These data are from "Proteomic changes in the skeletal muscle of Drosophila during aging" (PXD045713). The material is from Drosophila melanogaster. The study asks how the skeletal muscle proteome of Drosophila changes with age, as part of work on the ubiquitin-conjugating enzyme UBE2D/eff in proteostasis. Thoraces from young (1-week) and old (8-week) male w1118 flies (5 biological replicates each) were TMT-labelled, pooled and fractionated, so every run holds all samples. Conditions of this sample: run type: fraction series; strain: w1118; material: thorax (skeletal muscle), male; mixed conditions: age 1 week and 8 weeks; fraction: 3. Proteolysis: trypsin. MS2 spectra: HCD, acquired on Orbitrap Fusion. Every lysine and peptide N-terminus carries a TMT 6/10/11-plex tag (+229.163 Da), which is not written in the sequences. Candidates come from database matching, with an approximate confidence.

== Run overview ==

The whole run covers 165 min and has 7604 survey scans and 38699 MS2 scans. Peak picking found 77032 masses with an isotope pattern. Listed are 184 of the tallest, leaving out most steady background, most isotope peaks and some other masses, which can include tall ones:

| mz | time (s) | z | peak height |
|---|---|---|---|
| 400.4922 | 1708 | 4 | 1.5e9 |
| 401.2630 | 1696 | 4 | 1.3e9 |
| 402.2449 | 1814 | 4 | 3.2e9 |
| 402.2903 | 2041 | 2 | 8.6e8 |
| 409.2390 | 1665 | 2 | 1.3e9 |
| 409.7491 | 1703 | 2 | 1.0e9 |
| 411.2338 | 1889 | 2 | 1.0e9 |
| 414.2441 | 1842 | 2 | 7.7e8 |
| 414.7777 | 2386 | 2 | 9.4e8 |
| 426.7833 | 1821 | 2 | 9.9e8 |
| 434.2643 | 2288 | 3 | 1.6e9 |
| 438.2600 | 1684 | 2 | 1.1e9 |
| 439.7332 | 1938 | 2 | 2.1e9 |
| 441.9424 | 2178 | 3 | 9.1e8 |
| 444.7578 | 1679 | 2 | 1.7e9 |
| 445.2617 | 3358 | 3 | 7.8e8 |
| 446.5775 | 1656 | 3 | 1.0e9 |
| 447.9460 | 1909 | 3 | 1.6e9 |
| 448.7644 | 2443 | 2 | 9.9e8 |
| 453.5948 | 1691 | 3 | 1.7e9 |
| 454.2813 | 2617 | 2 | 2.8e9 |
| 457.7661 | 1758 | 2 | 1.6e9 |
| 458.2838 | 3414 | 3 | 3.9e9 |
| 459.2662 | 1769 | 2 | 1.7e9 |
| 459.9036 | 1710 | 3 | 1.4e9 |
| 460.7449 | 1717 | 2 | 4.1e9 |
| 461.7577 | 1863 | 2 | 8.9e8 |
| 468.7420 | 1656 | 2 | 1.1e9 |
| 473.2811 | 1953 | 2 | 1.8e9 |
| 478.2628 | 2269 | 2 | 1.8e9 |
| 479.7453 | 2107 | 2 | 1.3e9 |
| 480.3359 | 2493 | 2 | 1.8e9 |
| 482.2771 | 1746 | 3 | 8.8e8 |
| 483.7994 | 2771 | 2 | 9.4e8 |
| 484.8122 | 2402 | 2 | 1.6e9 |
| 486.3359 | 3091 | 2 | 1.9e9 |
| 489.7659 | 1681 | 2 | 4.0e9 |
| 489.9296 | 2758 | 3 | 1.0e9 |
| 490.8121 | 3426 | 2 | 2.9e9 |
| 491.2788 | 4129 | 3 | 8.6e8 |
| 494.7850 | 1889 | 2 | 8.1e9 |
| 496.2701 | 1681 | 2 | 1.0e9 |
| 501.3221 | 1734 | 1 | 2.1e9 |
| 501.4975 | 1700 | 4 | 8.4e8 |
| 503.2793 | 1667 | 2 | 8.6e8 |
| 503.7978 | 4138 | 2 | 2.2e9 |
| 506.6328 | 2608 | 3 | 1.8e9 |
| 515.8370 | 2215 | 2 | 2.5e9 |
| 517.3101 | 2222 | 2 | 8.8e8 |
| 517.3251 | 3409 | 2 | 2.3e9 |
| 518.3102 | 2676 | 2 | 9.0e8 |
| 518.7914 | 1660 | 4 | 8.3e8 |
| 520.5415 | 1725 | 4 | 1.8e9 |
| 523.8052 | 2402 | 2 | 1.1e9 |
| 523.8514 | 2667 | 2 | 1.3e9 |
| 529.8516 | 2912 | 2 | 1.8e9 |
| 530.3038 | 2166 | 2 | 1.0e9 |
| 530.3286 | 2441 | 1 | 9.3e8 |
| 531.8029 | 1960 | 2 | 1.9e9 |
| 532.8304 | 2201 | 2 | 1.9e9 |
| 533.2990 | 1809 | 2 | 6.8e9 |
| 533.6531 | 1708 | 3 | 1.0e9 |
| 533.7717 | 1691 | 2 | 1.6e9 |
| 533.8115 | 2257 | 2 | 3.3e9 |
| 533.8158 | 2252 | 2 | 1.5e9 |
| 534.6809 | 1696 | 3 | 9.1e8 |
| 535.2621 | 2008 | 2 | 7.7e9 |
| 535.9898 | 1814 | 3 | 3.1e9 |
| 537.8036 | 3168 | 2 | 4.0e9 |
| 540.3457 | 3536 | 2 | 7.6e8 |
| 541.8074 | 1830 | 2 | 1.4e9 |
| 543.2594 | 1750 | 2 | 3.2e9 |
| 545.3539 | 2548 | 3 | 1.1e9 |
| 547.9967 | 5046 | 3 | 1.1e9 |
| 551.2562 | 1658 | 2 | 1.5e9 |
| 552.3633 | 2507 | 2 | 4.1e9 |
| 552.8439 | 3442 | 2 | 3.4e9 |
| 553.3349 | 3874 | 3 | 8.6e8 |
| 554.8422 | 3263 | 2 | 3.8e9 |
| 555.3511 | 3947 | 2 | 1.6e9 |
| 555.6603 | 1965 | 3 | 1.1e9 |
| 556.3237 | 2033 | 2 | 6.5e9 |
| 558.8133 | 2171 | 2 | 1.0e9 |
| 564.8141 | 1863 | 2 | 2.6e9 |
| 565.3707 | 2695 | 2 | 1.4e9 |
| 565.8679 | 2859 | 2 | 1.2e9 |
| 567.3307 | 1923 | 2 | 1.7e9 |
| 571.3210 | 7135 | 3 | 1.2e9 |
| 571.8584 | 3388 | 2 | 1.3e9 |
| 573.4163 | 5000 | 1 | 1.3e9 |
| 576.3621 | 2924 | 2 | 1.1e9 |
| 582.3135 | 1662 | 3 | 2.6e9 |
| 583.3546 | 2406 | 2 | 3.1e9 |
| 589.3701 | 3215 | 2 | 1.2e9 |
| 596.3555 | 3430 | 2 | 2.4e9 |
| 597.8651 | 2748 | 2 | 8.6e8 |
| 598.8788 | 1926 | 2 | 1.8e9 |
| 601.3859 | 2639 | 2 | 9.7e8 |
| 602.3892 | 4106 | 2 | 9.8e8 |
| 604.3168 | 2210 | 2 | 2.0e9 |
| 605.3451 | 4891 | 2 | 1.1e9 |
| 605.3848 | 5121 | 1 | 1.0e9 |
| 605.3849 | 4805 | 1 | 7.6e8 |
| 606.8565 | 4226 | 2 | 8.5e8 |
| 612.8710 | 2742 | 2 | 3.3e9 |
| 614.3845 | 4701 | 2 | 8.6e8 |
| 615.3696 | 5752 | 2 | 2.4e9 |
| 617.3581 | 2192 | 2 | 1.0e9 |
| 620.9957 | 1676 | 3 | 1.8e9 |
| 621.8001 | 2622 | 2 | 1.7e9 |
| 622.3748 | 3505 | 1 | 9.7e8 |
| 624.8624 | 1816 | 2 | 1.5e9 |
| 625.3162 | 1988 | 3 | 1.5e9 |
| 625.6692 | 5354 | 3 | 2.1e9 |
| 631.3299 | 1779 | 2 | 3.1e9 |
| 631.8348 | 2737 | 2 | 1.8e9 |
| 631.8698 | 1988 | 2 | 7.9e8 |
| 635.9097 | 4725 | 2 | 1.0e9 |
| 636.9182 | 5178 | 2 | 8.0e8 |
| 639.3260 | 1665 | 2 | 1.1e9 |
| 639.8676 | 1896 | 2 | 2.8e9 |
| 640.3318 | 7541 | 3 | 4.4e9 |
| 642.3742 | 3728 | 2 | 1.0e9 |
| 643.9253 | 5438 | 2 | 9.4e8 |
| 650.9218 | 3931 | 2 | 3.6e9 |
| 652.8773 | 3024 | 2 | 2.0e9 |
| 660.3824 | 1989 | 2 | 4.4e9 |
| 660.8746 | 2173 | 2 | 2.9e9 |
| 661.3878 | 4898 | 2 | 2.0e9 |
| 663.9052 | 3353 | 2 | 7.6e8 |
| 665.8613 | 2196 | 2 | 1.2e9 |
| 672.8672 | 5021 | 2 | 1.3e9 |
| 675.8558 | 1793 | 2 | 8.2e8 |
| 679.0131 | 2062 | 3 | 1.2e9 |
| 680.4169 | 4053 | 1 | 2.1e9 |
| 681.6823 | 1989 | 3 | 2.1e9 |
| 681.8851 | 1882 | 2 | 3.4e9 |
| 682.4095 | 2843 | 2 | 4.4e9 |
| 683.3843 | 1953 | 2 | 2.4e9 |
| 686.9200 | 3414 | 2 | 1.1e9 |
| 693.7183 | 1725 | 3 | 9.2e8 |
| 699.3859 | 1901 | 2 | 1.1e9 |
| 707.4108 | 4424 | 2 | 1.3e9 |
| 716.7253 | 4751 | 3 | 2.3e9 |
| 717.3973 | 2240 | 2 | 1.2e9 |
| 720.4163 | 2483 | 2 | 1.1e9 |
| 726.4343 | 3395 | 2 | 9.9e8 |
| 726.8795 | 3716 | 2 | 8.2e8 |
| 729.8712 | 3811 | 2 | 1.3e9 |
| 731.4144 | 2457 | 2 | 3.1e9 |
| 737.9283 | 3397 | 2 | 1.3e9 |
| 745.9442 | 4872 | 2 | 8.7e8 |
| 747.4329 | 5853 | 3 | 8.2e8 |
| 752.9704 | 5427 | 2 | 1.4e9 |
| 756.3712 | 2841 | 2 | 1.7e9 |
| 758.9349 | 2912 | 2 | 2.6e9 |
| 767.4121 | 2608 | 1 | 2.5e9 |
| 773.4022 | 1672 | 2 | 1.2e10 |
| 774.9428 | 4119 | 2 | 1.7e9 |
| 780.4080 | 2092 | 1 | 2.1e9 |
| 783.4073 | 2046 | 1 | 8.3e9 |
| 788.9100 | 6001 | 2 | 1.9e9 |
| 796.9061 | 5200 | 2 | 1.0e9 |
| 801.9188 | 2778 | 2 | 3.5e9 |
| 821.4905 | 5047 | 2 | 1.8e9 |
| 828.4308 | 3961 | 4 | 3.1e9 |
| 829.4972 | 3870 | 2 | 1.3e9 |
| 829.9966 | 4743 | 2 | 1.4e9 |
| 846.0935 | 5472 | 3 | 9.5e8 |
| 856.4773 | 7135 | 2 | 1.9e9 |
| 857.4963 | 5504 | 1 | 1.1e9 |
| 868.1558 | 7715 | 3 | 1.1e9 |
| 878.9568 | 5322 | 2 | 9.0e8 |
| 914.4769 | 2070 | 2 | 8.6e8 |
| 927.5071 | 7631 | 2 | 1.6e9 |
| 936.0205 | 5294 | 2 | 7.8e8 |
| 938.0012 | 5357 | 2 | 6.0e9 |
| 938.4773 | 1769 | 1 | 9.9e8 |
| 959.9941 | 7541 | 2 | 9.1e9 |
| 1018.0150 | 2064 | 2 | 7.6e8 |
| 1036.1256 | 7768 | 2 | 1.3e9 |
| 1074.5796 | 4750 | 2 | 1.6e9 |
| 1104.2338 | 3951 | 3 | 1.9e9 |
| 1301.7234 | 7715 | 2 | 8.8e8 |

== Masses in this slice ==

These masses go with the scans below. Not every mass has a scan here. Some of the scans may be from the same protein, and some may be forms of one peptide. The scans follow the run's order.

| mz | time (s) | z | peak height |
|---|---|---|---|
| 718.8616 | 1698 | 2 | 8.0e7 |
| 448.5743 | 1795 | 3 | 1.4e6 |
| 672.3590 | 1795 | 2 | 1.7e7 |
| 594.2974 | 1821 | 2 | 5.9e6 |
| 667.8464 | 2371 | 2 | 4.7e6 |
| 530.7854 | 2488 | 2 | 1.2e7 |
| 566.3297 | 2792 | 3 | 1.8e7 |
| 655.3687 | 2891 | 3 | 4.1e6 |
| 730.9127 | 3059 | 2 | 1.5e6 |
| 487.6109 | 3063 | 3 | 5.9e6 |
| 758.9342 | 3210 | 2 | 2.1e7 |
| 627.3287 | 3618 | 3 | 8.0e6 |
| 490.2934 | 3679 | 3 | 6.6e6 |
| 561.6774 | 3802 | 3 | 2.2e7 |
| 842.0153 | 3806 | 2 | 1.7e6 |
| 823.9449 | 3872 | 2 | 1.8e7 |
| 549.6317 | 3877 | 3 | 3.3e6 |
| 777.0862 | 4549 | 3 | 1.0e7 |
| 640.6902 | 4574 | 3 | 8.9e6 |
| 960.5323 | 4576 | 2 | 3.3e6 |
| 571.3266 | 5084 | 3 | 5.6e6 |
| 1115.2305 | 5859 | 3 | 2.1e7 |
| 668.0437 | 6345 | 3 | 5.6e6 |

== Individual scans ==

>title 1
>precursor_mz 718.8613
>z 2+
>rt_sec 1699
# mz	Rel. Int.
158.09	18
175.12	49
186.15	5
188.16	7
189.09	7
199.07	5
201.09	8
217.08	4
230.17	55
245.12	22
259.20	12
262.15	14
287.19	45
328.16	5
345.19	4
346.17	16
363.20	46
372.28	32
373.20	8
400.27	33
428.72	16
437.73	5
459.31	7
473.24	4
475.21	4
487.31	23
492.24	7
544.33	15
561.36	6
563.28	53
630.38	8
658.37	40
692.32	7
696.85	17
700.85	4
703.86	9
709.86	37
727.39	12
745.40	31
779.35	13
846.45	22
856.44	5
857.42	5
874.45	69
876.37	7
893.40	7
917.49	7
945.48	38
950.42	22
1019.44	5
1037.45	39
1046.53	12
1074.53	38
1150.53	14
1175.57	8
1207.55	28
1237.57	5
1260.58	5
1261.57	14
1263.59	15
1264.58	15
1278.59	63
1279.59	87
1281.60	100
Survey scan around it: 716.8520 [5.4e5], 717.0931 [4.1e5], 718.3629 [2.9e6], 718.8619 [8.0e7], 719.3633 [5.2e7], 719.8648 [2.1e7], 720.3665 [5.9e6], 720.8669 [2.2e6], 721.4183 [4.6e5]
Putative peptide: GLSGNSEAETSR
Confidence: high
Annotation: 158.09: y1-NH3, 175.12: y1, 189.09: int(TS), 199.07: int(SE-H2O), 201.09: int(EA), 217.08: int(SE), 230.17: intact tag, 245.12: y2-NH3, 259.20: a1, 262.15: y2, 287.19: b1, 345.19: y3-H2O, 346.17: y3-NH3, 363.20: y3, 372.28: a2, 400.27: b2, 459.31: a3, 475.21: y4-NH3, 487.31: b3, 492.24: y4, 544.33: b4, 563.28: y5, 630.38: a5, 658.37: b5, 692.32: y6, 709.86: precursor-H2O++, 727.39: b6-H2O, 745.40: b6, 779.35: y7, 846.45: a7, 856.44: b7-H2O, 857.42: b7-NH3, 874.45: b7, 876.37: y8-NH3, 893.40: y8, 917.49: a8, 945.48: b8, 950.42: y9, 1019.44: y10-H2O, 1037.45: y10, 1046.53: a9, 1074.53: b9, 1150.53: y11, 1175.57: b10

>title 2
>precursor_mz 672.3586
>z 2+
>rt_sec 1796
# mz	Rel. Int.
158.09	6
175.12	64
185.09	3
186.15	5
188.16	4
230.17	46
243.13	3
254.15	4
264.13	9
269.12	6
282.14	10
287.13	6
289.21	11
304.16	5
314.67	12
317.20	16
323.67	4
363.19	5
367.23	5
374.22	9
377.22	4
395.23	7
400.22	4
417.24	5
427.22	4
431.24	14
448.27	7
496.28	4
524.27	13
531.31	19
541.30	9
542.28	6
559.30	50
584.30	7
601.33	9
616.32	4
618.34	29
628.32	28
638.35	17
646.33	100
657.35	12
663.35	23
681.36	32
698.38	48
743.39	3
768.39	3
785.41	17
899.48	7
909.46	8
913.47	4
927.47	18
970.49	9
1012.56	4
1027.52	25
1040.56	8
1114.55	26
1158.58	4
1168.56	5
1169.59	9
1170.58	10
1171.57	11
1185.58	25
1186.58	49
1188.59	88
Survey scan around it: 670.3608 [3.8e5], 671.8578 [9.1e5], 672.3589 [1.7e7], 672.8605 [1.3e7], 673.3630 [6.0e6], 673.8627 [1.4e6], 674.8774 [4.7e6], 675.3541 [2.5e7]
Putative peptide: SGGQSPPSLER
Confidence: high
Annotation: 158.09: y1-NH3, 175.12: y1, 185.09: int(SP), 230.17: intact tag, 243.13: int(LE), 264.13: int(SPP-H2O), 282.14: int(SPP), 287.13: y2-NH3, 289.21: a1, 304.16: y2, 317.20: b1, 374.22: b2, 395.23: int(PPSL), 400.22: y3-NH3, 417.24: y3, 427.22: int(PSLE), 431.24: b3, 524.27: int(PPSLE), 531.31: a4, 541.30: b4-H2O, 542.28: b4-NH3, 559.30: b4, 584.30: y5-NH3, 601.33: y5, 618.34: a5, 628.32: b5-H2O, 646.33: b5, 663.35: precursor-H2O++, 681.36: y6-NH3, 698.38: y6, 743.39: b6, 768.39: y7-NH3, 785.41: y7, 899.48: a8, 909.46: b8-H2O, 913.47: y8, 927.47: b8, 970.49: y9, 1012.56: a9, 1027.52: y10, 1040.56: b9, 1169.59: b10

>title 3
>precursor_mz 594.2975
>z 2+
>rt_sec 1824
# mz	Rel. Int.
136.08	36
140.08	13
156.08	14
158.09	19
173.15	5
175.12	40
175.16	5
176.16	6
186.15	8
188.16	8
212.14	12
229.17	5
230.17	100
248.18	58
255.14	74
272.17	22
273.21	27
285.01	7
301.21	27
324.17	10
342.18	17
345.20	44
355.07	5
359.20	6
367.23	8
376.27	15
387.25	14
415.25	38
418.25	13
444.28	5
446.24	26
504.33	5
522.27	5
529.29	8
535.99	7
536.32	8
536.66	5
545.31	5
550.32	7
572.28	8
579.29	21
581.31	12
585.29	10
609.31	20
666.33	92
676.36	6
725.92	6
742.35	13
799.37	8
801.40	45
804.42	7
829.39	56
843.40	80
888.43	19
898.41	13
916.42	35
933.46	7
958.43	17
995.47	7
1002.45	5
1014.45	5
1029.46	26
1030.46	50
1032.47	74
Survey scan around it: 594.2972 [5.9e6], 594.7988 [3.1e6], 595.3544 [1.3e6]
Putative peptide: DTYGYSPR
Confidence: high
Annotation: 136.08: imm. Y, 158.09: y1-NH3, 175.12: y1, 230.17: intact tag, 255.14: y2-NH3, 272.17: y2, 342.18: y3-NH3, 345.20: b1, 359.20: y3, 418.25: a2, 446.24: b2, 522.27: y4, 579.29: y5, 581.31: a3, 585.29: precursor-H2O++, 609.31: b3, 666.33: b4, 742.35: y6, 801.40: a5, 829.39: b5, 843.40: y7, 888.43: a6, 898.41: b6-H2O, 916.42: b6

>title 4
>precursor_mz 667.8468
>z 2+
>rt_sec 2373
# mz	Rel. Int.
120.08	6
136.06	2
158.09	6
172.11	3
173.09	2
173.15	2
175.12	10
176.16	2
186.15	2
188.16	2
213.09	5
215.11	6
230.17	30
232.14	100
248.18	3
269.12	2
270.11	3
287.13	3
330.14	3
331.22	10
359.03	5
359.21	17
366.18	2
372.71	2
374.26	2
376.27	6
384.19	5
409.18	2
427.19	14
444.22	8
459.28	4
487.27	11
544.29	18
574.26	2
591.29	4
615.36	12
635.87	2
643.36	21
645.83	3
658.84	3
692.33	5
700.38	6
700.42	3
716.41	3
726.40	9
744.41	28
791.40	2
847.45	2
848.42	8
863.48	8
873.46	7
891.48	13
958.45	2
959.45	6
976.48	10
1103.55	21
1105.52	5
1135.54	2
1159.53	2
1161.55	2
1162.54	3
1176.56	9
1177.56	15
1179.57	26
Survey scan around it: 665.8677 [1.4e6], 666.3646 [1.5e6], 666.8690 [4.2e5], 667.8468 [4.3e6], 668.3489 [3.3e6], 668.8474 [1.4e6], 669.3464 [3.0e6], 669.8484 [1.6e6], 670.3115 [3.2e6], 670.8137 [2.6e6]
Putative peptide: EQGVTFPDGR
Confidence: high
Annotation: 120.08: imm. F, 158.09: y1-NH3, 175.12: y1, 213.09: int(PD), 215.11: y2-NH3, 230.17: intact tag, 232.14: y2, 270.11: int(PDG), 330.14: y3-NH3, 331.22: a1, 359.21: b1, 427.19: y4-NH3, 444.22: y4, 459.28: a2, 487.27: b2, 544.29: b3, 574.26: y5-NH3, 591.29: y5, 615.36: a4, 643.36: b4, 658.84: precursor-H2O++, 692.33: y6, 716.41: a5, 726.40: b5-H2O, 744.41: b5, 791.40: y7, 848.42: y8, 863.48: a6, 873.46: b6-H2O, 891.48: b6, 959.45: y9-NH3, 976.48: y9, 1103.55: b8

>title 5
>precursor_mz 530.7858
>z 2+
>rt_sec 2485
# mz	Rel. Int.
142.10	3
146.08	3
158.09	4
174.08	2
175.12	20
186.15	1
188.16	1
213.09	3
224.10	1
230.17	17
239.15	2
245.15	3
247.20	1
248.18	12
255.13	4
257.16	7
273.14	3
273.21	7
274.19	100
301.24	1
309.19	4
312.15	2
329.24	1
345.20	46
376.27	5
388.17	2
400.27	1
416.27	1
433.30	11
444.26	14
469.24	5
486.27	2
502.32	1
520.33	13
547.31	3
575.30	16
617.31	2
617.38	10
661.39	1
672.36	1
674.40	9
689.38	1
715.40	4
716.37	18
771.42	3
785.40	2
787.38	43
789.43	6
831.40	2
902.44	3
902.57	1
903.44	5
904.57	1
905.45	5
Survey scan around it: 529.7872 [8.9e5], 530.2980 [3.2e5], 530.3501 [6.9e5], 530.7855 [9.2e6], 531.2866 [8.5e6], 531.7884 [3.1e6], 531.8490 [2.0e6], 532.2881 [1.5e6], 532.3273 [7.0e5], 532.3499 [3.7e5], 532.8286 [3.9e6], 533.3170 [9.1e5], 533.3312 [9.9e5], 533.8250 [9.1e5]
Putative peptide: DVMPDVR
Confidence: high
Annotation: 158.09: y1-NH3, 175.12: y1, 213.09: int(PD), 230.17: intact tag, 257.16: y2-NH3, 274.19: y2, 312.15: int(PDV), 345.20: b1, 416.27: a2, 444.26: b2, 469.24: y4-NH3, 486.27: y4, 547.31: a3, 575.30: b3, 617.31: y5, 672.36: b4, 716.37: y6, 787.38: b5

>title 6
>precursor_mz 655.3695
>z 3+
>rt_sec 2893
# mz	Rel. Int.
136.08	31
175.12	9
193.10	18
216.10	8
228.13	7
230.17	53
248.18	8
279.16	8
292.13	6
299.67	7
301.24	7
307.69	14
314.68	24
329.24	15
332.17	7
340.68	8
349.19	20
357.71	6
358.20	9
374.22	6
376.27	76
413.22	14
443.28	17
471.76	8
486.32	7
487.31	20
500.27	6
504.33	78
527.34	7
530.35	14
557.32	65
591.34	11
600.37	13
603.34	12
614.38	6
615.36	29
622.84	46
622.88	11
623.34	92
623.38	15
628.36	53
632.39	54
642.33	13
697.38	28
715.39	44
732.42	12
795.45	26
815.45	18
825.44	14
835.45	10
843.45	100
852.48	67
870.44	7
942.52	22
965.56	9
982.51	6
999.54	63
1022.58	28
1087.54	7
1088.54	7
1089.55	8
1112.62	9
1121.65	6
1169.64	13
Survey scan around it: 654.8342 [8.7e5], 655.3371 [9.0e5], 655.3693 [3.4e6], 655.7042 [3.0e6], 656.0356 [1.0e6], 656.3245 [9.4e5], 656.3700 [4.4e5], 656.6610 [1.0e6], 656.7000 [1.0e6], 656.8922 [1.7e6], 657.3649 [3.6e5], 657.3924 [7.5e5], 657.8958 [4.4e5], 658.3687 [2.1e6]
Putative peptide: VNNASQVGLGYQQK
Confidence: high
Annotation: 136.08: imm. Y, 216.10: int(SQ), 228.13: int(QV), 230.17: intact tag, 292.13: int(YQ), 301.24: a1, 329.24: b1, 376.27: y1, 443.28: b2, 486.32: y2-H2O, 487.31: y2-NH3, 504.33: y2, 557.32: b3, 600.37: a4, 614.38: y3-H2O, 615.36: y3-NH3, 628.36: b4, 632.39: y3, 697.38: b5-H2O, 715.39: b5, 795.45: y4, 815.45: a6, 825.44: b6-H2O, 835.45: y5-NH3, 843.45: b6, 852.48: y5, 942.52: b7, 965.56: y6, 982.51: b8-NH3, 999.54: b8, 1022.58: y7, 1112.62: b9, 1121.65: y8, 1169.64: b10

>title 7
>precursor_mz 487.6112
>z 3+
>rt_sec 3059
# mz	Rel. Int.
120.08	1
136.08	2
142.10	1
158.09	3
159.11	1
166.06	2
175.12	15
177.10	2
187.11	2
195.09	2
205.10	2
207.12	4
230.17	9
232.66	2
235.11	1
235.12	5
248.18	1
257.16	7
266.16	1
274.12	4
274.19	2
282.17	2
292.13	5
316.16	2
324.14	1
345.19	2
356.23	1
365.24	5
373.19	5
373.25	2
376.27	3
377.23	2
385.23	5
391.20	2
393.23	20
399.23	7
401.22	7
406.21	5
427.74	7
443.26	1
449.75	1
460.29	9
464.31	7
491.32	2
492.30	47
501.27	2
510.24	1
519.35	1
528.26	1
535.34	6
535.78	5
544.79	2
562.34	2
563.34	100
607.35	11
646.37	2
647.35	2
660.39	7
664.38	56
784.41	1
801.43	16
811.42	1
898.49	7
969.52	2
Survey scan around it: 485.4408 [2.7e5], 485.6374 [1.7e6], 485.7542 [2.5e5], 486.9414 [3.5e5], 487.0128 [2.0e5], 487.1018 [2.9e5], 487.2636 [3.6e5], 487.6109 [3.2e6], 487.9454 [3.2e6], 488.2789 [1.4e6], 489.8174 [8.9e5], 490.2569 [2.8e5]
Putative peptide: YVAPHGFSVVR
Confidence: high
Annotation: 120.08: imm. F, 136.08: imm. Y, 158.09: y1-NH3, 159.11: int(SV-CO), 175.12: y1, 177.10: int(GF-CO), 187.11: int(SV), 195.09: int(HG), 205.10: int(GF), 207.12: int(PH-CO), 230.17: intact tag, 235.11: int(FS), 235.12: int(PH), 257.16: y2-NH3, 274.12: int(GFS-H2O), 274.19: y2, 292.13: int(GFS), 356.23: y3-NH3, 365.24: a1, 373.25: y3, 391.20: int(GFSV), 393.23: b1, 399.23: b5++, 401.22: y7++, 427.74: b6++, 443.26: y4-NH3, 449.75: y8++, 460.29: y4, 464.31: a2, 492.30: b2, 501.27: b7++, 535.34: a3, 535.78: b8-H2O++, 544.79: b8++, 563.34: b3, 607.35: y5, 646.37: y6-H2O, 647.35: y6-NH3, 660.39: b4, 664.38: y6, 784.41: y7-NH3, 801.43: y7, 898.49: y8, 969.52: y9

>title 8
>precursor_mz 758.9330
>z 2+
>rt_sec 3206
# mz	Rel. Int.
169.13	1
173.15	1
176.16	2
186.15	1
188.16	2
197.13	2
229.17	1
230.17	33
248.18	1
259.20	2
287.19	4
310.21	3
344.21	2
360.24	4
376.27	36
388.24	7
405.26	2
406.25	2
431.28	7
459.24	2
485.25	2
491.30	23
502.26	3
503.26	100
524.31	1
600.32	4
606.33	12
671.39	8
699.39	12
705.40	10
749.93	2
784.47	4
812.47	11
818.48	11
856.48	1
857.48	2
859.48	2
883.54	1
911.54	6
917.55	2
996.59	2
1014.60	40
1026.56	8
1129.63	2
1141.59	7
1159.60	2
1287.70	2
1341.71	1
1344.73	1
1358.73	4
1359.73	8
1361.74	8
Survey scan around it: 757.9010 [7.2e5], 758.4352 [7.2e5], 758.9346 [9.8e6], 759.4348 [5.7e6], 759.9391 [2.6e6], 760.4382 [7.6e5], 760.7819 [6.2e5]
Putative peptide: GTDPVLVDDK
Confidence: high
Annotation: 169.13: int(PV-CO), 197.13: int(PV), 230.17: intact tag, 259.20: a1, 287.19: b1, 310.21: int(PVL), 360.24: a2, 376.27: y1, 388.24: b2, 485.25: b3-H2O, 491.30: y2, 503.26: b3, 524.31: int(PVLVD), 600.32: b4, 606.33: y3, 671.39: a5, 699.39: b5, 705.40: y4, 749.93: precursor-H2O++, 784.47: a6, 812.47: b6, 818.48: y5, 883.54: a7, 911.54: b7, 917.55: y6, 996.59: y7-H2O, 1014.60: y7, 1026.56: b8, 1129.63: y8, 1141.59: b9

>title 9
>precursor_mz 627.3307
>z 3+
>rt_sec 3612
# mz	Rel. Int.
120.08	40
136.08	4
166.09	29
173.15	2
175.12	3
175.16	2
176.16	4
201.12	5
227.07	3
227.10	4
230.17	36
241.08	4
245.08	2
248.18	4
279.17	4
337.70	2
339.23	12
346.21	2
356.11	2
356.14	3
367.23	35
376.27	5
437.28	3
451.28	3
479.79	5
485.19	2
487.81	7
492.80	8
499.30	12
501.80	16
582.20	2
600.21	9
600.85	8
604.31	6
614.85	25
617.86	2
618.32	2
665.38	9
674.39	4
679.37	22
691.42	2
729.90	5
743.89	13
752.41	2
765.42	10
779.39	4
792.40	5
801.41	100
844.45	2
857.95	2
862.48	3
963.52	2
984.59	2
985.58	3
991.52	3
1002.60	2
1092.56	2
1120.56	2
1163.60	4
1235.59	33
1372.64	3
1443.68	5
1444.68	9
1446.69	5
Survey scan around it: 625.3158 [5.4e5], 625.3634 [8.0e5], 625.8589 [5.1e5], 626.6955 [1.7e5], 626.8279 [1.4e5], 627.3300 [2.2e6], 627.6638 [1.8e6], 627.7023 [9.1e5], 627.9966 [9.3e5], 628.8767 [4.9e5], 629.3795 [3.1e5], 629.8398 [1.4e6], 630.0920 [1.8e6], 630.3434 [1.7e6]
Putative peptide: HPARPLTPEEEDLF
Confidence: high
Annotation: 120.08: imm. F, 166.09: y1, 227.07: int(ED-H2O), 227.10: int(PE), 230.17: intact tag, 245.08: int(ED), 279.17: y2, 337.70: b4-NH3++, 339.23: a1, 346.21: b4++, 356.14: int(PEE), 367.23: b1, 451.28: b6++, 485.19: int(PEEE), 492.80: b7-H2O++, 501.80: b7++, 600.21: int(PEEED), 614.85: b9++, 674.39: b4-NH3, 679.37: b10++, 691.42: b4, 743.89: b11++, 792.40: b12-H2O++, 801.41: b12++, 857.95: b13++, 984.59: b7-H2O, 985.58: b7-NH3, 1002.60: b7

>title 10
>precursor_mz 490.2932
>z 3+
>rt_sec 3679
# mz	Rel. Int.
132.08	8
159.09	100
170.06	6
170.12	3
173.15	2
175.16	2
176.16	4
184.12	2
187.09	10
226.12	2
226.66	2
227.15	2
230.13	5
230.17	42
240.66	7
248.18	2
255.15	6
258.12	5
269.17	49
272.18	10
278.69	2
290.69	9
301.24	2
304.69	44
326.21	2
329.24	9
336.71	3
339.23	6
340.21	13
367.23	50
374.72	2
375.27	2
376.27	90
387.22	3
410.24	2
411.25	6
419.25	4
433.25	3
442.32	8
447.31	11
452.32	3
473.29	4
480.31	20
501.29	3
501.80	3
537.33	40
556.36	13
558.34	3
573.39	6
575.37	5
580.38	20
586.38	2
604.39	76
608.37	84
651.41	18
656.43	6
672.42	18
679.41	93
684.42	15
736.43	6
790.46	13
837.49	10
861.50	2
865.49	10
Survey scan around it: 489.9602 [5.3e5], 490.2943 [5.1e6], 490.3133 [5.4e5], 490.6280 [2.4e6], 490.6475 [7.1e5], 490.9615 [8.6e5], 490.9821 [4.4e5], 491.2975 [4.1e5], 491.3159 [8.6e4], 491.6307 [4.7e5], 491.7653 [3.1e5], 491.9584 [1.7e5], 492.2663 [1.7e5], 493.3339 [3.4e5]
Putative peptide: HLGAAWIDK
Confidence: high
Annotation: 159.09: imm. W, 184.12: b1++, 230.13: int(AW-CO), 230.17: intact tag, 240.66: b2++, 258.12: int(AW), 269.17: b3++, 304.69: b4++, 339.23: a1, 340.21: b5++, 367.23: b1, 376.27: y1, 387.22: y4-NH3++, 433.25: b6++, 452.32: a2, 473.29: y2-H2O, 480.31: b2, 537.33: b3, 580.38: a4, 586.38: y3-H2O, 604.39: y3, 608.37: b4, 651.41: a5, 679.41: b5, 790.46: y4, 837.49: a6, 861.50: y5, 865.49: b6

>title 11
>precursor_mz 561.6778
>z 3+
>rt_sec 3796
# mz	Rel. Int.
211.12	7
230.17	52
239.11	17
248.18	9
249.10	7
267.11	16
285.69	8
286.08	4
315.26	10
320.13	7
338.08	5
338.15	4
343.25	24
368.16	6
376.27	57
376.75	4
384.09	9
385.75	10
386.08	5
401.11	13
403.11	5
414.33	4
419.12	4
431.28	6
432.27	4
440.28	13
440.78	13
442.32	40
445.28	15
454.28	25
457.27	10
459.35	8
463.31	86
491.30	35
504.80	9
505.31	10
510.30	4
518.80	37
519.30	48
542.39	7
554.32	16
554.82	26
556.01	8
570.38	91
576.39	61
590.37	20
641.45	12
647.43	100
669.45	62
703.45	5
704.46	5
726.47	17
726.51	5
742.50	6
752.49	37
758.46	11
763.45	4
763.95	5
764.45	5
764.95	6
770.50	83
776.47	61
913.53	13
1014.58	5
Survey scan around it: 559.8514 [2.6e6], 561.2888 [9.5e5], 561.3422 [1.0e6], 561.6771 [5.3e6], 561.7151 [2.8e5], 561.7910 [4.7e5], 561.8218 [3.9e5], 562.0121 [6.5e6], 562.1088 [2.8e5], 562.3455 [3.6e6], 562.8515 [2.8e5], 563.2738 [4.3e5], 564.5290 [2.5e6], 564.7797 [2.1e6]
Putative peptide: LVQVTHEALSK
Confidence: high
Annotation: 211.12: int(TH-CO), 230.17: intact tag, 239.11: int(TH), 249.10: int(HE-H2O), 267.11: int(HE), 315.26: a1, 320.13: int(HEA-H2O), 338.15: int(HEA), 343.25: b1, 368.16: int(THE), 376.27: y1, 414.33: a2, 442.32: b2, 445.28: b6-H2O++, 454.28: b6++, 457.27: y6++, 463.31: y2, 518.80: b7++, 519.30: b7++ 13C, 542.39: a3, 554.32: b8++, 570.38: b3, 576.39: y3, 641.45: a4, 647.43: y4, 669.45: b4, 742.50: a5, 752.49: b5-H2O, 758.46: y5-H2O, 770.50: b5, 776.47: y5, 913.53: y6, 1014.58: y7

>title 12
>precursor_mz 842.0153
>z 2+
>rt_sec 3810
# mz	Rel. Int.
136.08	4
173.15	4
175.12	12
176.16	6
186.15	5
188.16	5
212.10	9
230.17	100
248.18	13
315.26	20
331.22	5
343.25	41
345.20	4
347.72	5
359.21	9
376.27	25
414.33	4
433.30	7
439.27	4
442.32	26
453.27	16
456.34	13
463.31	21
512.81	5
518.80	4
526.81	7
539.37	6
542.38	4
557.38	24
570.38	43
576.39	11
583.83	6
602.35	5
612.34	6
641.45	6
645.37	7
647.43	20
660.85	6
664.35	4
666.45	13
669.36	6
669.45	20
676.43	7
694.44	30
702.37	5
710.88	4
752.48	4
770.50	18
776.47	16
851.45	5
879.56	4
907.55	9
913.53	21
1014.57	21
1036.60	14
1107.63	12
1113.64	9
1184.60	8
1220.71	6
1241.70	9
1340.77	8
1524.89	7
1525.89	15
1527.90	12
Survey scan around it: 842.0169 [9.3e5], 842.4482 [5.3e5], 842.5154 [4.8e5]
The same neutral mass as scan 11, at another charge and at about the same time. Shared peaks include scan 11's b7++, y1, y2, y3, y4, y5, y6 and y7.
Putative peptide: LVQVTHEALSK
Confidence: high
Annotation: 230.17: intact tag, 315.26: a1, 343.25: b1, 376.27: y1, 414.33: a2, 442.32: b2, 463.31: y2, 518.80: b7++, 542.38: a3, 570.38: b3, 576.39: y3, 602.35: b9-NH3++, 641.45: a4, 645.37: b10-H2O++, 647.43: y4, 669.45: b4, 752.48: b5-H2O, 770.50: b5, 776.47: y5, 879.56: a6, 907.55: b6, 913.53: y6, 1014.57: y7, 1036.60: b7, 1107.63: b8, 1113.64: y8, 1220.71: b9, 1241.70: y9, 1340.77: y10

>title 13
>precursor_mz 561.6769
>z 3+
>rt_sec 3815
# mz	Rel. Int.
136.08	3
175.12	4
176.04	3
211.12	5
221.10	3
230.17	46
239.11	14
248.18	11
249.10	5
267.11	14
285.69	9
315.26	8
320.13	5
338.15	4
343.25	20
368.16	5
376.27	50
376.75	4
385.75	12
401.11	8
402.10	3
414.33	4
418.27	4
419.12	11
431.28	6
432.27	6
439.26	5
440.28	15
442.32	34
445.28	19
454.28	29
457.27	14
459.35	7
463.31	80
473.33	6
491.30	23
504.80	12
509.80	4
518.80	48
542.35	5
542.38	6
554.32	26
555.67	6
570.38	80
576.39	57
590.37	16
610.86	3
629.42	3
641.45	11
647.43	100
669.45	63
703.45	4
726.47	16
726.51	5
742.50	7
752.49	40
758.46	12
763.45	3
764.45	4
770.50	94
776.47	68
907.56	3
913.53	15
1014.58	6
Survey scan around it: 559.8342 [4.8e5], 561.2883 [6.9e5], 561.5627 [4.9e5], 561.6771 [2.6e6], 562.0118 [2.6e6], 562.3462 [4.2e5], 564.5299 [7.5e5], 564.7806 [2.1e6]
The same precursor as scan 11 and at about the same time. Shared peaks include scan 11's y1, y2, y3, y4, y5, y6, y6++ and y7.
Putative peptide: LVQVTHEALSK
Confidence: high
Annotation: 211.12: int(TH-CO), 221.10: int(TH-H2O), 230.17: intact tag, 239.11: int(TH), 249.10: int(HE-H2O), 267.11: int(HE), 315.26: a1, 320.13: int(HEA-H2O), 338.15: int(HEA), 343.25: b1, 368.16: int(THE), 376.27: y1, 414.33: a2, 442.32: b2, 445.28: b6-H2O++, 454.28: b6++, 457.27: y6++, 463.31: y2, 509.80: b7-H2O++, 518.80: b7++, 542.38: a3, 554.32: b8++, 555.67: precursor-H2O+++, 570.38: b3, 576.39: y3, 610.86: b9++, 629.42: y4-H2O, 641.45: a4, 647.43: y4, 669.45: b4, 742.50: a5, 752.49: b5-H2O, 758.46: y5-H2O, 770.50: b5, 776.47: y5, 907.56: b6, 913.53: y6, 1014.58: y7

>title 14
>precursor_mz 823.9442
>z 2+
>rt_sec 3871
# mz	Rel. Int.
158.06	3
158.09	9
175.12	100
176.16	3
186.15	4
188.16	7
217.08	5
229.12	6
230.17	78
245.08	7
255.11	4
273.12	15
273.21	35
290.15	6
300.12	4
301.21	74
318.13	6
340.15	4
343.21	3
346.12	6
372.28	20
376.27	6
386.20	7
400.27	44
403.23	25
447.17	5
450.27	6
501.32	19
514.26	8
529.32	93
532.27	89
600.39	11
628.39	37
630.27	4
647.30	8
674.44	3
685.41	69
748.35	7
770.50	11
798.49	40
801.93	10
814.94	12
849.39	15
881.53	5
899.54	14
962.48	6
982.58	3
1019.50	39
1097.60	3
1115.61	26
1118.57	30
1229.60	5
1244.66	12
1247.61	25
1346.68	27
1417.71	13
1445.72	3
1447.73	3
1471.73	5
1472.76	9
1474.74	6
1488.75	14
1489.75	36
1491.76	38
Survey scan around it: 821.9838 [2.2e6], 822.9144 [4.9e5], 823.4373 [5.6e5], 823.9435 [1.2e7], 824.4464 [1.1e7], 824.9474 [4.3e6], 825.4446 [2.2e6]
Putative peptide: AVEVGITTDELDR
Confidence: high
Annotation: 158.09: y1-NH3, 175.12: y1, 217.08: int(TD), 229.12: int(VE), 230.17: intact tag, 245.08: int(DE), 273.12: y2-NH3, 273.21: a1, 290.15: y2, 300.12: int(TTD-H2O), 301.21: b1, 318.13: int(TTD), 346.12: int(TDE), 372.28: a2, 386.20: y3-NH3, 400.27: b2, 403.23: y3, 447.17: int(TTDE), 501.32: a3, 514.26: y4-H2O, 529.32: b3, 532.27: y4, 600.39: a4, 628.39: b4, 630.27: y5-NH3, 647.30: y5, 685.41: b5, 748.35: y6, 770.50: a6, 798.49: b6, 814.94: precursor-H2O++, 849.39: y7, 881.53: b7-H2O, 899.54: b7, 962.48: y8, 982.58: b8-H2O, 1019.50: y9, 1097.60: b9-H2O, 1115.61: b9, 1118.57: y10, 1229.60: y11-H2O, 1244.66: b10, 1247.61: y11, 1346.68: y12, 1472.76: b12

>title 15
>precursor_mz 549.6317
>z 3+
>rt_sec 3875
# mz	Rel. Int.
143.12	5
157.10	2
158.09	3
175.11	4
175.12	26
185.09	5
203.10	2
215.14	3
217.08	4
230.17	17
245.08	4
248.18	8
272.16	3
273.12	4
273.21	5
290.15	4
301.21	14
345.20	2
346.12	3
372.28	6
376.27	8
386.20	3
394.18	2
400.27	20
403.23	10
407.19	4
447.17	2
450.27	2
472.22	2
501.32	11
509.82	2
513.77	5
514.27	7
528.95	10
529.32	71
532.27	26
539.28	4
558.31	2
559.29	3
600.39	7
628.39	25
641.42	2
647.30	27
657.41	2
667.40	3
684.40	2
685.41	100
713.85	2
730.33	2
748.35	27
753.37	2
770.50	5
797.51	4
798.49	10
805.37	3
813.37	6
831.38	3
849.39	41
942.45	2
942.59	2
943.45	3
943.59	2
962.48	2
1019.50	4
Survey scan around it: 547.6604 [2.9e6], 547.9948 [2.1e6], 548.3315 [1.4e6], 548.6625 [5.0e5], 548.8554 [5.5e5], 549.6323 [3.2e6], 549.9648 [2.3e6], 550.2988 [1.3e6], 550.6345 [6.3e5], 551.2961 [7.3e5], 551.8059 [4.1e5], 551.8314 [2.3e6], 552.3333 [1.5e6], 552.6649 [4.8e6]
The same neutral mass as scan 14, in a different charge state and at about the same time. The peaks in common include that scan's y2, y3, y4, y5, y6, y7, y8 and y9.
Putative peptide: AVEVGITTDELDR
Confidence: high
Annotation: 157.10: int(VG), 158.09: y1-NH3, 175.11: int(TT-CO), 175.12: y1, 185.09: int(TT-H2O), 203.10: int(TT), 215.14: int(IT), 217.08: int(TD), 230.17: intact tag, 245.08: int(DE), 272.16: int(GIT), 273.12: y2-NH3, 273.21: a1, 290.15: y2, 301.21: b1, 346.12: int(TDE), 372.28: a2, 386.20: y3-NH3, 400.27: b2, 403.23: y3, 447.17: int(TTDE), 501.32: a3, 514.27: y4-H2O, 529.32: b3, 532.27: y4, 600.39: a4, 628.39: b4, 647.30: y5, 657.41: a5, 667.40: b5-H2O, 685.41: b5, 730.33: y6-H2O, 748.35: y6, 770.50: a6, 798.49: b6, 831.38: y7-H2O, 849.39: y7, 962.48: y8, 1019.50: y9

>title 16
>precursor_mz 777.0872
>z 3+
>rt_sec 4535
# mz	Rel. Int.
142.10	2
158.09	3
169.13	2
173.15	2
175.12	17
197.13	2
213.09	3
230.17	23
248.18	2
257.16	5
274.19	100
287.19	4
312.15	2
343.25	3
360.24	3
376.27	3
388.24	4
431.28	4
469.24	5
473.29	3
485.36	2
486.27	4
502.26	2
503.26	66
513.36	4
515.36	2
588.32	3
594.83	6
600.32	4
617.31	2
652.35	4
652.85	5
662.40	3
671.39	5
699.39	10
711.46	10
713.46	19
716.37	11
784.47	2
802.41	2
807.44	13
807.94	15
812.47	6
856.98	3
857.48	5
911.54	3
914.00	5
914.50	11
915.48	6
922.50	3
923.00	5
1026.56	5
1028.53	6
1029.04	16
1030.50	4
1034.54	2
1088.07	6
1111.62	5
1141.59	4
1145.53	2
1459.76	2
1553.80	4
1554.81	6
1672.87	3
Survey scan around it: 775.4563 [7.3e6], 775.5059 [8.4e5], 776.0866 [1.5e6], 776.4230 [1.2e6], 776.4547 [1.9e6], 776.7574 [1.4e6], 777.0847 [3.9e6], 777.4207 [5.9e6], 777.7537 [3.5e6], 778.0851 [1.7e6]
Compared with scan 8, this peptide measures about 812.39 Da heavier. Recurring here: scan 8's b2, b3, b4, b5, b6, b7, b8 and b9.
Putative peptide: GTDPVLVDDKDVMPDVR
Confidence: high
Annotation: 158.09: y1-NH3, 169.13: int(PV-CO), 175.12: y1, 197.13: int(PV), 213.09: int(DP), 230.17: intact tag, 257.16: y2-NH3, 274.19: y2, 287.19: b1, 312.15: int(DPV), 360.24: a2, 388.24: b2, 469.24: y4-NH3, 473.29: int(DK), 486.27: y4, 503.26: b3, 588.32: int(DDK), 594.83: y8++, 600.32: b4, 617.31: y5, 652.35: y9++, 652.85: y9++ 13C, 671.39: a5, 699.39: b5, 716.37: y6, 784.47: a6, 807.44: b11++, 807.94: b11++ 13C, 812.47: b6, 856.98: b12++, 857.48: b12++ 13C, 911.54: b7, 914.00: y14++, 922.50: b13++, 923.00: b13++ 13C, 1026.56: b8, 1028.53: b15++, 1141.59: b9

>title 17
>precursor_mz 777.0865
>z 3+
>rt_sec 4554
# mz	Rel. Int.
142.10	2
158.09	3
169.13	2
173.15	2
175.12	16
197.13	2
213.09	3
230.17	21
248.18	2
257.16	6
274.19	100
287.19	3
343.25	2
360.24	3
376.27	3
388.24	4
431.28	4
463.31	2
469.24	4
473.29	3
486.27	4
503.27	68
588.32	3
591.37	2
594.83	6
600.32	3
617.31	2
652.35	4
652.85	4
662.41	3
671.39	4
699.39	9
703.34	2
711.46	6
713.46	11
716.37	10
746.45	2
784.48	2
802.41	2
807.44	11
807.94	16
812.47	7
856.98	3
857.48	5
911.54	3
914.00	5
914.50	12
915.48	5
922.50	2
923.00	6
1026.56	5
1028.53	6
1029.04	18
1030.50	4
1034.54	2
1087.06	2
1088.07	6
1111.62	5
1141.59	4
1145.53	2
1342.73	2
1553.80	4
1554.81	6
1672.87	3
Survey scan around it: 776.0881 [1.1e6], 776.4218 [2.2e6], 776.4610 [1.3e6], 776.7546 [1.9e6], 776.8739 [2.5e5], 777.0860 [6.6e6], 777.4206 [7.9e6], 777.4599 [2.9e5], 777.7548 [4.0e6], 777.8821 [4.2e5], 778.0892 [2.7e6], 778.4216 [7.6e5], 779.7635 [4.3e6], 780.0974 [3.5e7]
The same precursor as scan 16 and at about the same time. Shared peaks include scan 16's y1, y2, y4, y5, y6, y8++, y9++ and y14++.
Putative peptide: GTDPVLVDDKDVMPDVR
Confidence: high
Annotation: 158.09: y1-NH3, 169.13: int(PV-CO), 175.12: y1, 197.13: int(PV), 213.09: int(DP), 230.17: intact tag, 257.16: y2-NH3, 274.19: y2, 287.19: b1, 360.24: a2, 388.24: b2, 469.24: y4-NH3, 473.29: int(DK), 486.27: y4, 503.27: b3, 588.32: int(DDK), 594.83: y8++, 600.32: b4, 617.31: y5, 652.35: y9++, 652.85: y9++ 13C, 671.39: a5, 699.39: b5, 703.34: int(DDKD), 716.37: y6, 784.48: a6, 807.44: b11++, 807.94: b11++ 13C, 812.47: b6, 856.98: b12++, 857.48: b12++ 13C, 911.54: b7, 914.00: y14++, 922.50: b13++, 1026.56: b8, 1028.53: b15++, 1141.59: b9

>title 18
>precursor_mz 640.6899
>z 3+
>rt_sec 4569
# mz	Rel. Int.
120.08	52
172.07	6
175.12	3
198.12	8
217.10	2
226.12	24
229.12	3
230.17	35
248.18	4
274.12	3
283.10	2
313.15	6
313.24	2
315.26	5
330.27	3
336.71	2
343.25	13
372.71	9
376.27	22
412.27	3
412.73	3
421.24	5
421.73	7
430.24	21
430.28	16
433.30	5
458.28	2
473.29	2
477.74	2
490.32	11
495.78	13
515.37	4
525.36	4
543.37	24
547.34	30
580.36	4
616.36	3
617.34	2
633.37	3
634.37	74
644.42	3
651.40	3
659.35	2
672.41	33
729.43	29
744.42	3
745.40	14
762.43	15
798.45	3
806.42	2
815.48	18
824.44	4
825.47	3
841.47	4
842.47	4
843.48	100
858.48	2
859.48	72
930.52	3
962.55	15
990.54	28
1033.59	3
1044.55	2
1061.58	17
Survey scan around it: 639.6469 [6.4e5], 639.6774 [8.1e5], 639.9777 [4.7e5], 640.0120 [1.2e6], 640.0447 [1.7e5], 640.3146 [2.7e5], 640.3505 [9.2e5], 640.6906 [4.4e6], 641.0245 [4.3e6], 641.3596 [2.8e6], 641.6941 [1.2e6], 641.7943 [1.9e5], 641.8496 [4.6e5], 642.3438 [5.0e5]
Putative peptide: LSLEGNFAPQSGNK
Confidence: high
Annotation: 120.08: imm. F, 172.07: int(GN), 198.12: int(PQ-CO), 226.12: int(PQ), 230.17: intact tag, 313.15: int(PQS), 315.26: a1, 343.25: b1, 372.71: y5-H2O++, 376.27: y1, 412.27: b2-H2O, 421.24: y6-H2O++, 421.73: y6-NH3++, 430.24: y6++, 430.28: b2, 473.29: y2-NH3, 490.32: y2, 515.37: a3, 525.36: b3-H2O, 543.37: b3, 547.34: y3, 616.36: y4-H2O, 617.34: y4-NH3, 634.37: y4, 644.42: a4, 672.41: b4, 729.43: b5, 744.42: y5-H2O, 745.40: y5-NH3, 762.43: y5, 815.48: a6, 825.47: b6-H2O, 841.47: y6-H2O, 843.48: b6, 859.48: y6, 930.52: y7, 962.55: a7, 990.54: b7, 1033.59: a8, 1044.55: b8-NH3, 1061.58: b8

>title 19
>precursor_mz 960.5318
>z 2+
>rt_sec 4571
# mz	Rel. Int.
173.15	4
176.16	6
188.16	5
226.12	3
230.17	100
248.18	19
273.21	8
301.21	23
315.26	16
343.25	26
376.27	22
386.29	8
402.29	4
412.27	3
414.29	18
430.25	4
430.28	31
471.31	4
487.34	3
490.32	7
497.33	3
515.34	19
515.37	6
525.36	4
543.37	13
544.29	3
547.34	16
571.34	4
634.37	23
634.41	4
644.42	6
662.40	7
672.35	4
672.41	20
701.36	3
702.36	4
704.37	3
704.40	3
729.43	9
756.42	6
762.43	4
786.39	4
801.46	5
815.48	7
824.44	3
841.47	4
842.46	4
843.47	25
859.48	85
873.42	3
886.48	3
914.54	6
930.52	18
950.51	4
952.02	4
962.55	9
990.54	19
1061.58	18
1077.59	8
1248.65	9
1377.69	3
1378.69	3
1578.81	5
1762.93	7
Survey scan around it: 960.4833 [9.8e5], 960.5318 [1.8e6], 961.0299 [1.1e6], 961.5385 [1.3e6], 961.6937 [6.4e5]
Same neutral mass as scan 18, in a different charge state and at about the same time. Shared peaks include scan 18's b8, y1, y2, y3, y4, y5, y6 and y7.
Putative peptide: LSLEGNFAPQSGNK
Confidence: high
Annotation: 226.12: int(PQ), 230.17: intact tag, 315.26: a1, 343.25: b1, 376.27: y1, 402.29: a2, 412.27: b2-H2O, 430.28: b2, 490.32: y2, 515.37: a3, 525.36: b3-H2O, 543.37: b3, 547.34: y3, 634.37: y4, 644.42: a4, 672.41: b4, 729.43: b5, 762.43: y5, 815.48: a6, 841.47: y6-H2O, 842.46: y6-NH3, 843.47: b6, 859.48: y6, 930.52: y7, 952.02: precursor-NH3++, 962.55: a7, 990.54: b7, 1061.58: b8, 1077.59: y8, 1248.65: y10, 1377.69: y11, 1378.69: y11 13C

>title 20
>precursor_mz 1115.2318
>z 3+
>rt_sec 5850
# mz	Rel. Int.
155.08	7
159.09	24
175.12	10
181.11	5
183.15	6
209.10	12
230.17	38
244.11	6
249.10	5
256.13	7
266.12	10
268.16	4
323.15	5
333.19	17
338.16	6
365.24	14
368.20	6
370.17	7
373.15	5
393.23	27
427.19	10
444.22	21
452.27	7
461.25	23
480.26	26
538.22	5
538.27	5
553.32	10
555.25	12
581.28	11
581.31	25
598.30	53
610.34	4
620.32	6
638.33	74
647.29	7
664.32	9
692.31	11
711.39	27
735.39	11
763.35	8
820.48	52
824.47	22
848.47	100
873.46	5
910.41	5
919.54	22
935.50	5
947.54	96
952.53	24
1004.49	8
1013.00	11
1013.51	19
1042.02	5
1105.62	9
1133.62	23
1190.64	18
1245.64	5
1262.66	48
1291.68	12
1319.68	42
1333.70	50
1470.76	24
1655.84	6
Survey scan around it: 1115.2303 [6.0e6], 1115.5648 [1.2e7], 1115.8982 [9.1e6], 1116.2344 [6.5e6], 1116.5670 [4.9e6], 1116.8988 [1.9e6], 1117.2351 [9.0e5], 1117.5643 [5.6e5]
Putative peptide: YSTGPIVWGEPGTNGQHAFYQLIHQGTR
Confidence: high
Annotation: 155.08: int(GP), 159.09: imm. W, 175.12: y1, 181.11: int(HA-CO), 209.10: int(HA), 230.17: intact tag, 244.11: int(WG), 256.13: int(TGP), 266.12: int(QH), 268.16: int(GPI), 323.15: int(GQH), 333.19: y3, 365.24: a1, 370.17: int(PGTN), 373.15: int(WGE), 393.23: b1, 427.19: int(PGTNG), 444.22: y4-NH3, 452.27: a2, 461.25: y4, 480.26: b2, 553.32: a3, 555.25: int(PGTNGQ), 581.28: y5-NH3, 581.31: b3, 598.30: y5, 610.34: a4, 620.32: b4-H2O, 638.33: b4, 711.39: y6, 735.39: b5, 820.48: a6, 824.47: y7, 848.47: b6, 919.54: a7, 935.50: y8-NH3, 947.54: b7, 952.53: y8, 1004.49: y18-NH3++, 1013.00: y18++, 1013.51: y18++ 13C, 1105.62: a8, 1133.62: b8, 1190.64: b9, 1245.64: y10-NH3, 1262.66: y10, 1291.68: a10, 1319.68: b10, 1333.70: y11, 1470.76: y12, 1655.84: y14

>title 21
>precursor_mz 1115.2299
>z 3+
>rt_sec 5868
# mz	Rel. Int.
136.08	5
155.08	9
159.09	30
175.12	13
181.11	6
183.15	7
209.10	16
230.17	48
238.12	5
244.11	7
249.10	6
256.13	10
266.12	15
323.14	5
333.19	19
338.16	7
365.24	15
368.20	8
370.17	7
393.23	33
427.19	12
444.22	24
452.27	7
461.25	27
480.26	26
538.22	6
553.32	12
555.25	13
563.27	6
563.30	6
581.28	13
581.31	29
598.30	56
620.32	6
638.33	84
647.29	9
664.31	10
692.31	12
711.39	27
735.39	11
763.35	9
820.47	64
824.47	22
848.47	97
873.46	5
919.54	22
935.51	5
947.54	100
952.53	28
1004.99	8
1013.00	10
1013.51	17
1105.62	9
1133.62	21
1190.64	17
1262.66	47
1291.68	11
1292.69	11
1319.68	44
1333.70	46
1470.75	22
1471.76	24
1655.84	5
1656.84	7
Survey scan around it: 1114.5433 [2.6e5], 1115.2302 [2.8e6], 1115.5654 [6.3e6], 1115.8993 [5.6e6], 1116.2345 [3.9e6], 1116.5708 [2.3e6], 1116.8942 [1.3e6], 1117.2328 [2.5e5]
The same precursor as scan 20 and at about the same time. Shared peaks include scan 20's y6, y7, y8, y10, y11, y12, y14 and y18++.
Putative peptide: YSTGPIVWGEPGTNGQHAFYQLIHQGTR
Confidence: high
Annotation: 136.08: imm. Y, 155.08: int(GP), 159.09: imm. W, 175.12: y1, 181.11: int(HA-CO), 209.10: int(HA), 230.17: intact tag, 238.12: int(TGP-H2O), 244.11: int(WG), 256.13: int(TGP), 266.12: int(QH), 323.14: int(GQH), 333.19: y3, 365.24: a1, 370.17: int(PGTN), 393.23: b1, 427.19: int(PGTNG), 444.22: y4-NH3, 452.27: a2, 461.25: y4, 480.26: b2, 553.32: a3, 555.25: int(PGTNGQ), 563.30: b3-H2O, 581.28: y5-NH3, 581.31: b3, 598.30: y5, 620.32: b4-H2O, 638.33: b4, 711.39: y6, 735.39: b5, 820.47: a6, 824.47: y7, 848.47: b6, 919.54: a7, 935.51: y8-NH3, 947.54: b7, 952.53: y8, 1013.00: y18++, 1013.51: y18++ 13C, 1105.62: a8, 1133.62: b8, 1190.64: b9, 1262.66: y10, 1291.68: a10, 1292.69: a10 13C, 1319.68: b10, 1333.70: y11, 1470.75: y12, 1471.76: y12 13C, 1655.84: y14, 1656.84: y14 13C

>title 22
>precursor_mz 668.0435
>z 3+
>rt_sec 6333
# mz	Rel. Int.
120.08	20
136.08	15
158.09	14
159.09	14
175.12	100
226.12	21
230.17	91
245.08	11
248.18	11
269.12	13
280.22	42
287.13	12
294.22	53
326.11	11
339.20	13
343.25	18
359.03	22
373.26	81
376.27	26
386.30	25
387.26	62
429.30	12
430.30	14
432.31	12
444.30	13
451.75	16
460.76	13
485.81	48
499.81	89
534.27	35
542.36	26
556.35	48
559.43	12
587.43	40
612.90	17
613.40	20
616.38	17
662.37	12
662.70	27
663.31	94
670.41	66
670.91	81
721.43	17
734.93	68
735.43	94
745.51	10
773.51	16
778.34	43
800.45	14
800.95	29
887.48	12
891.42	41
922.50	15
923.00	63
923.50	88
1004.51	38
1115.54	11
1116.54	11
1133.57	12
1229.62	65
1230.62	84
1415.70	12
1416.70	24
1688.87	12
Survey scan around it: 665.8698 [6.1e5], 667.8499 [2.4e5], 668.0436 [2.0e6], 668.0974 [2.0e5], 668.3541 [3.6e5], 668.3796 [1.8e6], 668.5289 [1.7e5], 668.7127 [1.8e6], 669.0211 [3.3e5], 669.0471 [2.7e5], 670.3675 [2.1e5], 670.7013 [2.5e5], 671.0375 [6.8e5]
Putative peptide: KWPQLIDEMVER
Confidence: high
Annotation: 158.09: y1-NH3, 159.09: imm. W, 175.12: y1, 226.12: int(PQ), 230.17: intact tag, 245.08: int(DE), 287.13: y2-NH3, 294.22: b1++, 339.20: int(PQL), 387.26: b2++, 499.81: b4++, 534.27: y4, 556.35: b5++, 559.43: a1, 587.43: b1, 612.90: b6++, 613.40: b6++ 13C, 662.37: precursor-NH3+++, 662.70: precursor-NH3+++ 13C, 663.31: y5, 670.41: b7++, 670.91: b7++ 13C, 734.93: b8++, 735.43: b8++ 13C, 745.51: a2, 773.51: b2, 778.34: y6, 800.45: b9++, 891.42: y7, 1004.51: y8, 1115.54: y9-NH3, 1116.54: y9-NH3 13C, 1229.62: y10, 1230.62: y10 13C, 1415.70: y11

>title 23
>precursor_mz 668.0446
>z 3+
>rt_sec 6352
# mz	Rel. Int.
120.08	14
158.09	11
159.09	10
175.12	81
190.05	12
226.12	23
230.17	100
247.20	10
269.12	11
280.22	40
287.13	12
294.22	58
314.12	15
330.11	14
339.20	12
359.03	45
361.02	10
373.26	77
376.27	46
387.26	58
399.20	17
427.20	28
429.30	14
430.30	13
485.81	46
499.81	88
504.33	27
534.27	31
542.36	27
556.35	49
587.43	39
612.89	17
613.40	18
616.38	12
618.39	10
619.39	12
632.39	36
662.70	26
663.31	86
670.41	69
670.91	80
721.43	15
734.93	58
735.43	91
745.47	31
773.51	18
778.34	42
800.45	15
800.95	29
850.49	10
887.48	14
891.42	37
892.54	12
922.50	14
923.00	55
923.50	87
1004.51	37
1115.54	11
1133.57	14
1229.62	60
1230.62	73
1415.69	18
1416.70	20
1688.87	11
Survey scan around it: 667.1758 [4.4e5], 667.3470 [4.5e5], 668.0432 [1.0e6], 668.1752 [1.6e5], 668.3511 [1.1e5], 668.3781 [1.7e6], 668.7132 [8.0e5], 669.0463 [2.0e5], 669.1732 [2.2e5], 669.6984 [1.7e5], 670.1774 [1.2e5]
Same precursor as scan 22 and at about the same time. The peaks in common include scan 22's y1, y4, y5, y6, y7, y8, y10 and y11.
Putative peptide: KWPQLIDEMVER
Confidence: high
Annotation: 158.09: y1-NH3, 159.09: imm. W, 175.12: y1, 226.12: int(PQ), 230.17: intact tag, 287.13: y2-NH3, 294.22: b1++, 339.20: int(PQL), 387.26: b2++, 499.81: b4++, 534.27: y4, 556.35: b5++, 587.43: b1, 612.89: b6++, 613.40: b6++ 13C, 663.31: y5, 670.41: b7++, 670.91: b7++ 13C, 734.93: b8++, 735.43: b8++ 13C, 773.51: b2, 778.34: y6, 800.45: b9++, 800.95: b9++ 13C, 891.42: y7, 1004.51: y8, 1115.54: y9-NH3, 1229.62: y10, 1230.62: y10 13C, 1415.69: y11, 1416.70: y11 13C

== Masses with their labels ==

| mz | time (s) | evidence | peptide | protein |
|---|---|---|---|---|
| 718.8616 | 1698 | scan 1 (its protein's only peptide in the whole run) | GLSGNSEAETSR | AP-2mu (rests on one peptide) |
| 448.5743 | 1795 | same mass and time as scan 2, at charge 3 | SGGQSPPSLER | FASN2 |
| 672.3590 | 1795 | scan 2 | SGGQSPPSLER | FASN2 |
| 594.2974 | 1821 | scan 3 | DTYGYSPR | Mf5 protein (Q9VFC7) |
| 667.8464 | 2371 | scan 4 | EQGVTFPDGR | FASN2 |
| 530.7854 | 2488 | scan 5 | DVMPDVR | Pgi |
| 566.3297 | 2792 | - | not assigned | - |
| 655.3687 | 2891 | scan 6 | VNNASQVGLGYQQK | porin |
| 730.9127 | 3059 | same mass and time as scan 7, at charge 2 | YVAPHGFSVVR | MAP1A |
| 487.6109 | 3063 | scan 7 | YVAPHGFSVVR | MAP1A |
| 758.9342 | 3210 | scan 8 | GTDPVLVDDK | Pgi |
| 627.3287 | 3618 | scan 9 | HPARPLTPEEEDLF | Mf5 protein (Q9VFC7) |
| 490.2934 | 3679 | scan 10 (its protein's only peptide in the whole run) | HLGAAWIDK | IntS11 (rests on one peptide) |
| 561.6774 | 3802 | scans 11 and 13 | LVQVTHEALSK | MAP1A |
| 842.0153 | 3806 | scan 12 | LVQVTHEALSK | MAP1A |
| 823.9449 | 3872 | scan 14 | AVEVGITTDELDR | MAP1A |
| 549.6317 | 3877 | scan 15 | AVEVGITTDELDR | MAP1A |
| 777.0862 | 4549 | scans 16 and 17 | GTDPVLVDDKDVMPDVR | Pgi |
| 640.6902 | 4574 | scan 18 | LSLEGNFAPQSGNK | porin |
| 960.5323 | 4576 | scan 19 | LSLEGNFAPQSGNK | porin |
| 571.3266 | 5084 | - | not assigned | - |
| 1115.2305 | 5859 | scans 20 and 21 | YSTGPIVWGEPGTNGQHAFYQLIHQGTR | Pgi |
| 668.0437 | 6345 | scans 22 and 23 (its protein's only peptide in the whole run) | KWPQLIDEMVER | Cse1 (rests on one peptide) |

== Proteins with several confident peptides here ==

- Scans 2 and 4: 2 peptides of Fatty acid synthase (FASN2, M9PB21). These scans cover residues 276-285 and 1121-1131 of its 2410 residues.
- Scans 3 and 9: 2 peptides of Mf5 protein (Mf, Q9VFC7). These scans cover residues 83-90 and 352-365 of its 365 residues.
- Scans 5, 8, 16, 17, 20 and 21: 4 peptides of Glucose-6-phosphate isomerase (Pgi, P52029). These scans cover residues 112-128 and 377-404 of its 558 residues.
- Scans 6, 18 and 19: 2 peptides of Voltage-dependent anion-selective channel (porin, Q94920). These scans cover residues 96-109 and 236-249 of its 282 residues.
- Scans 7, 11, 12, 13, 14 and 15: 3 peptides of Methionine aminopeptidase (MAP1A, Q9VC48). These scans cover residues 143-155, 235-245 and 266-276 of its 374 residues.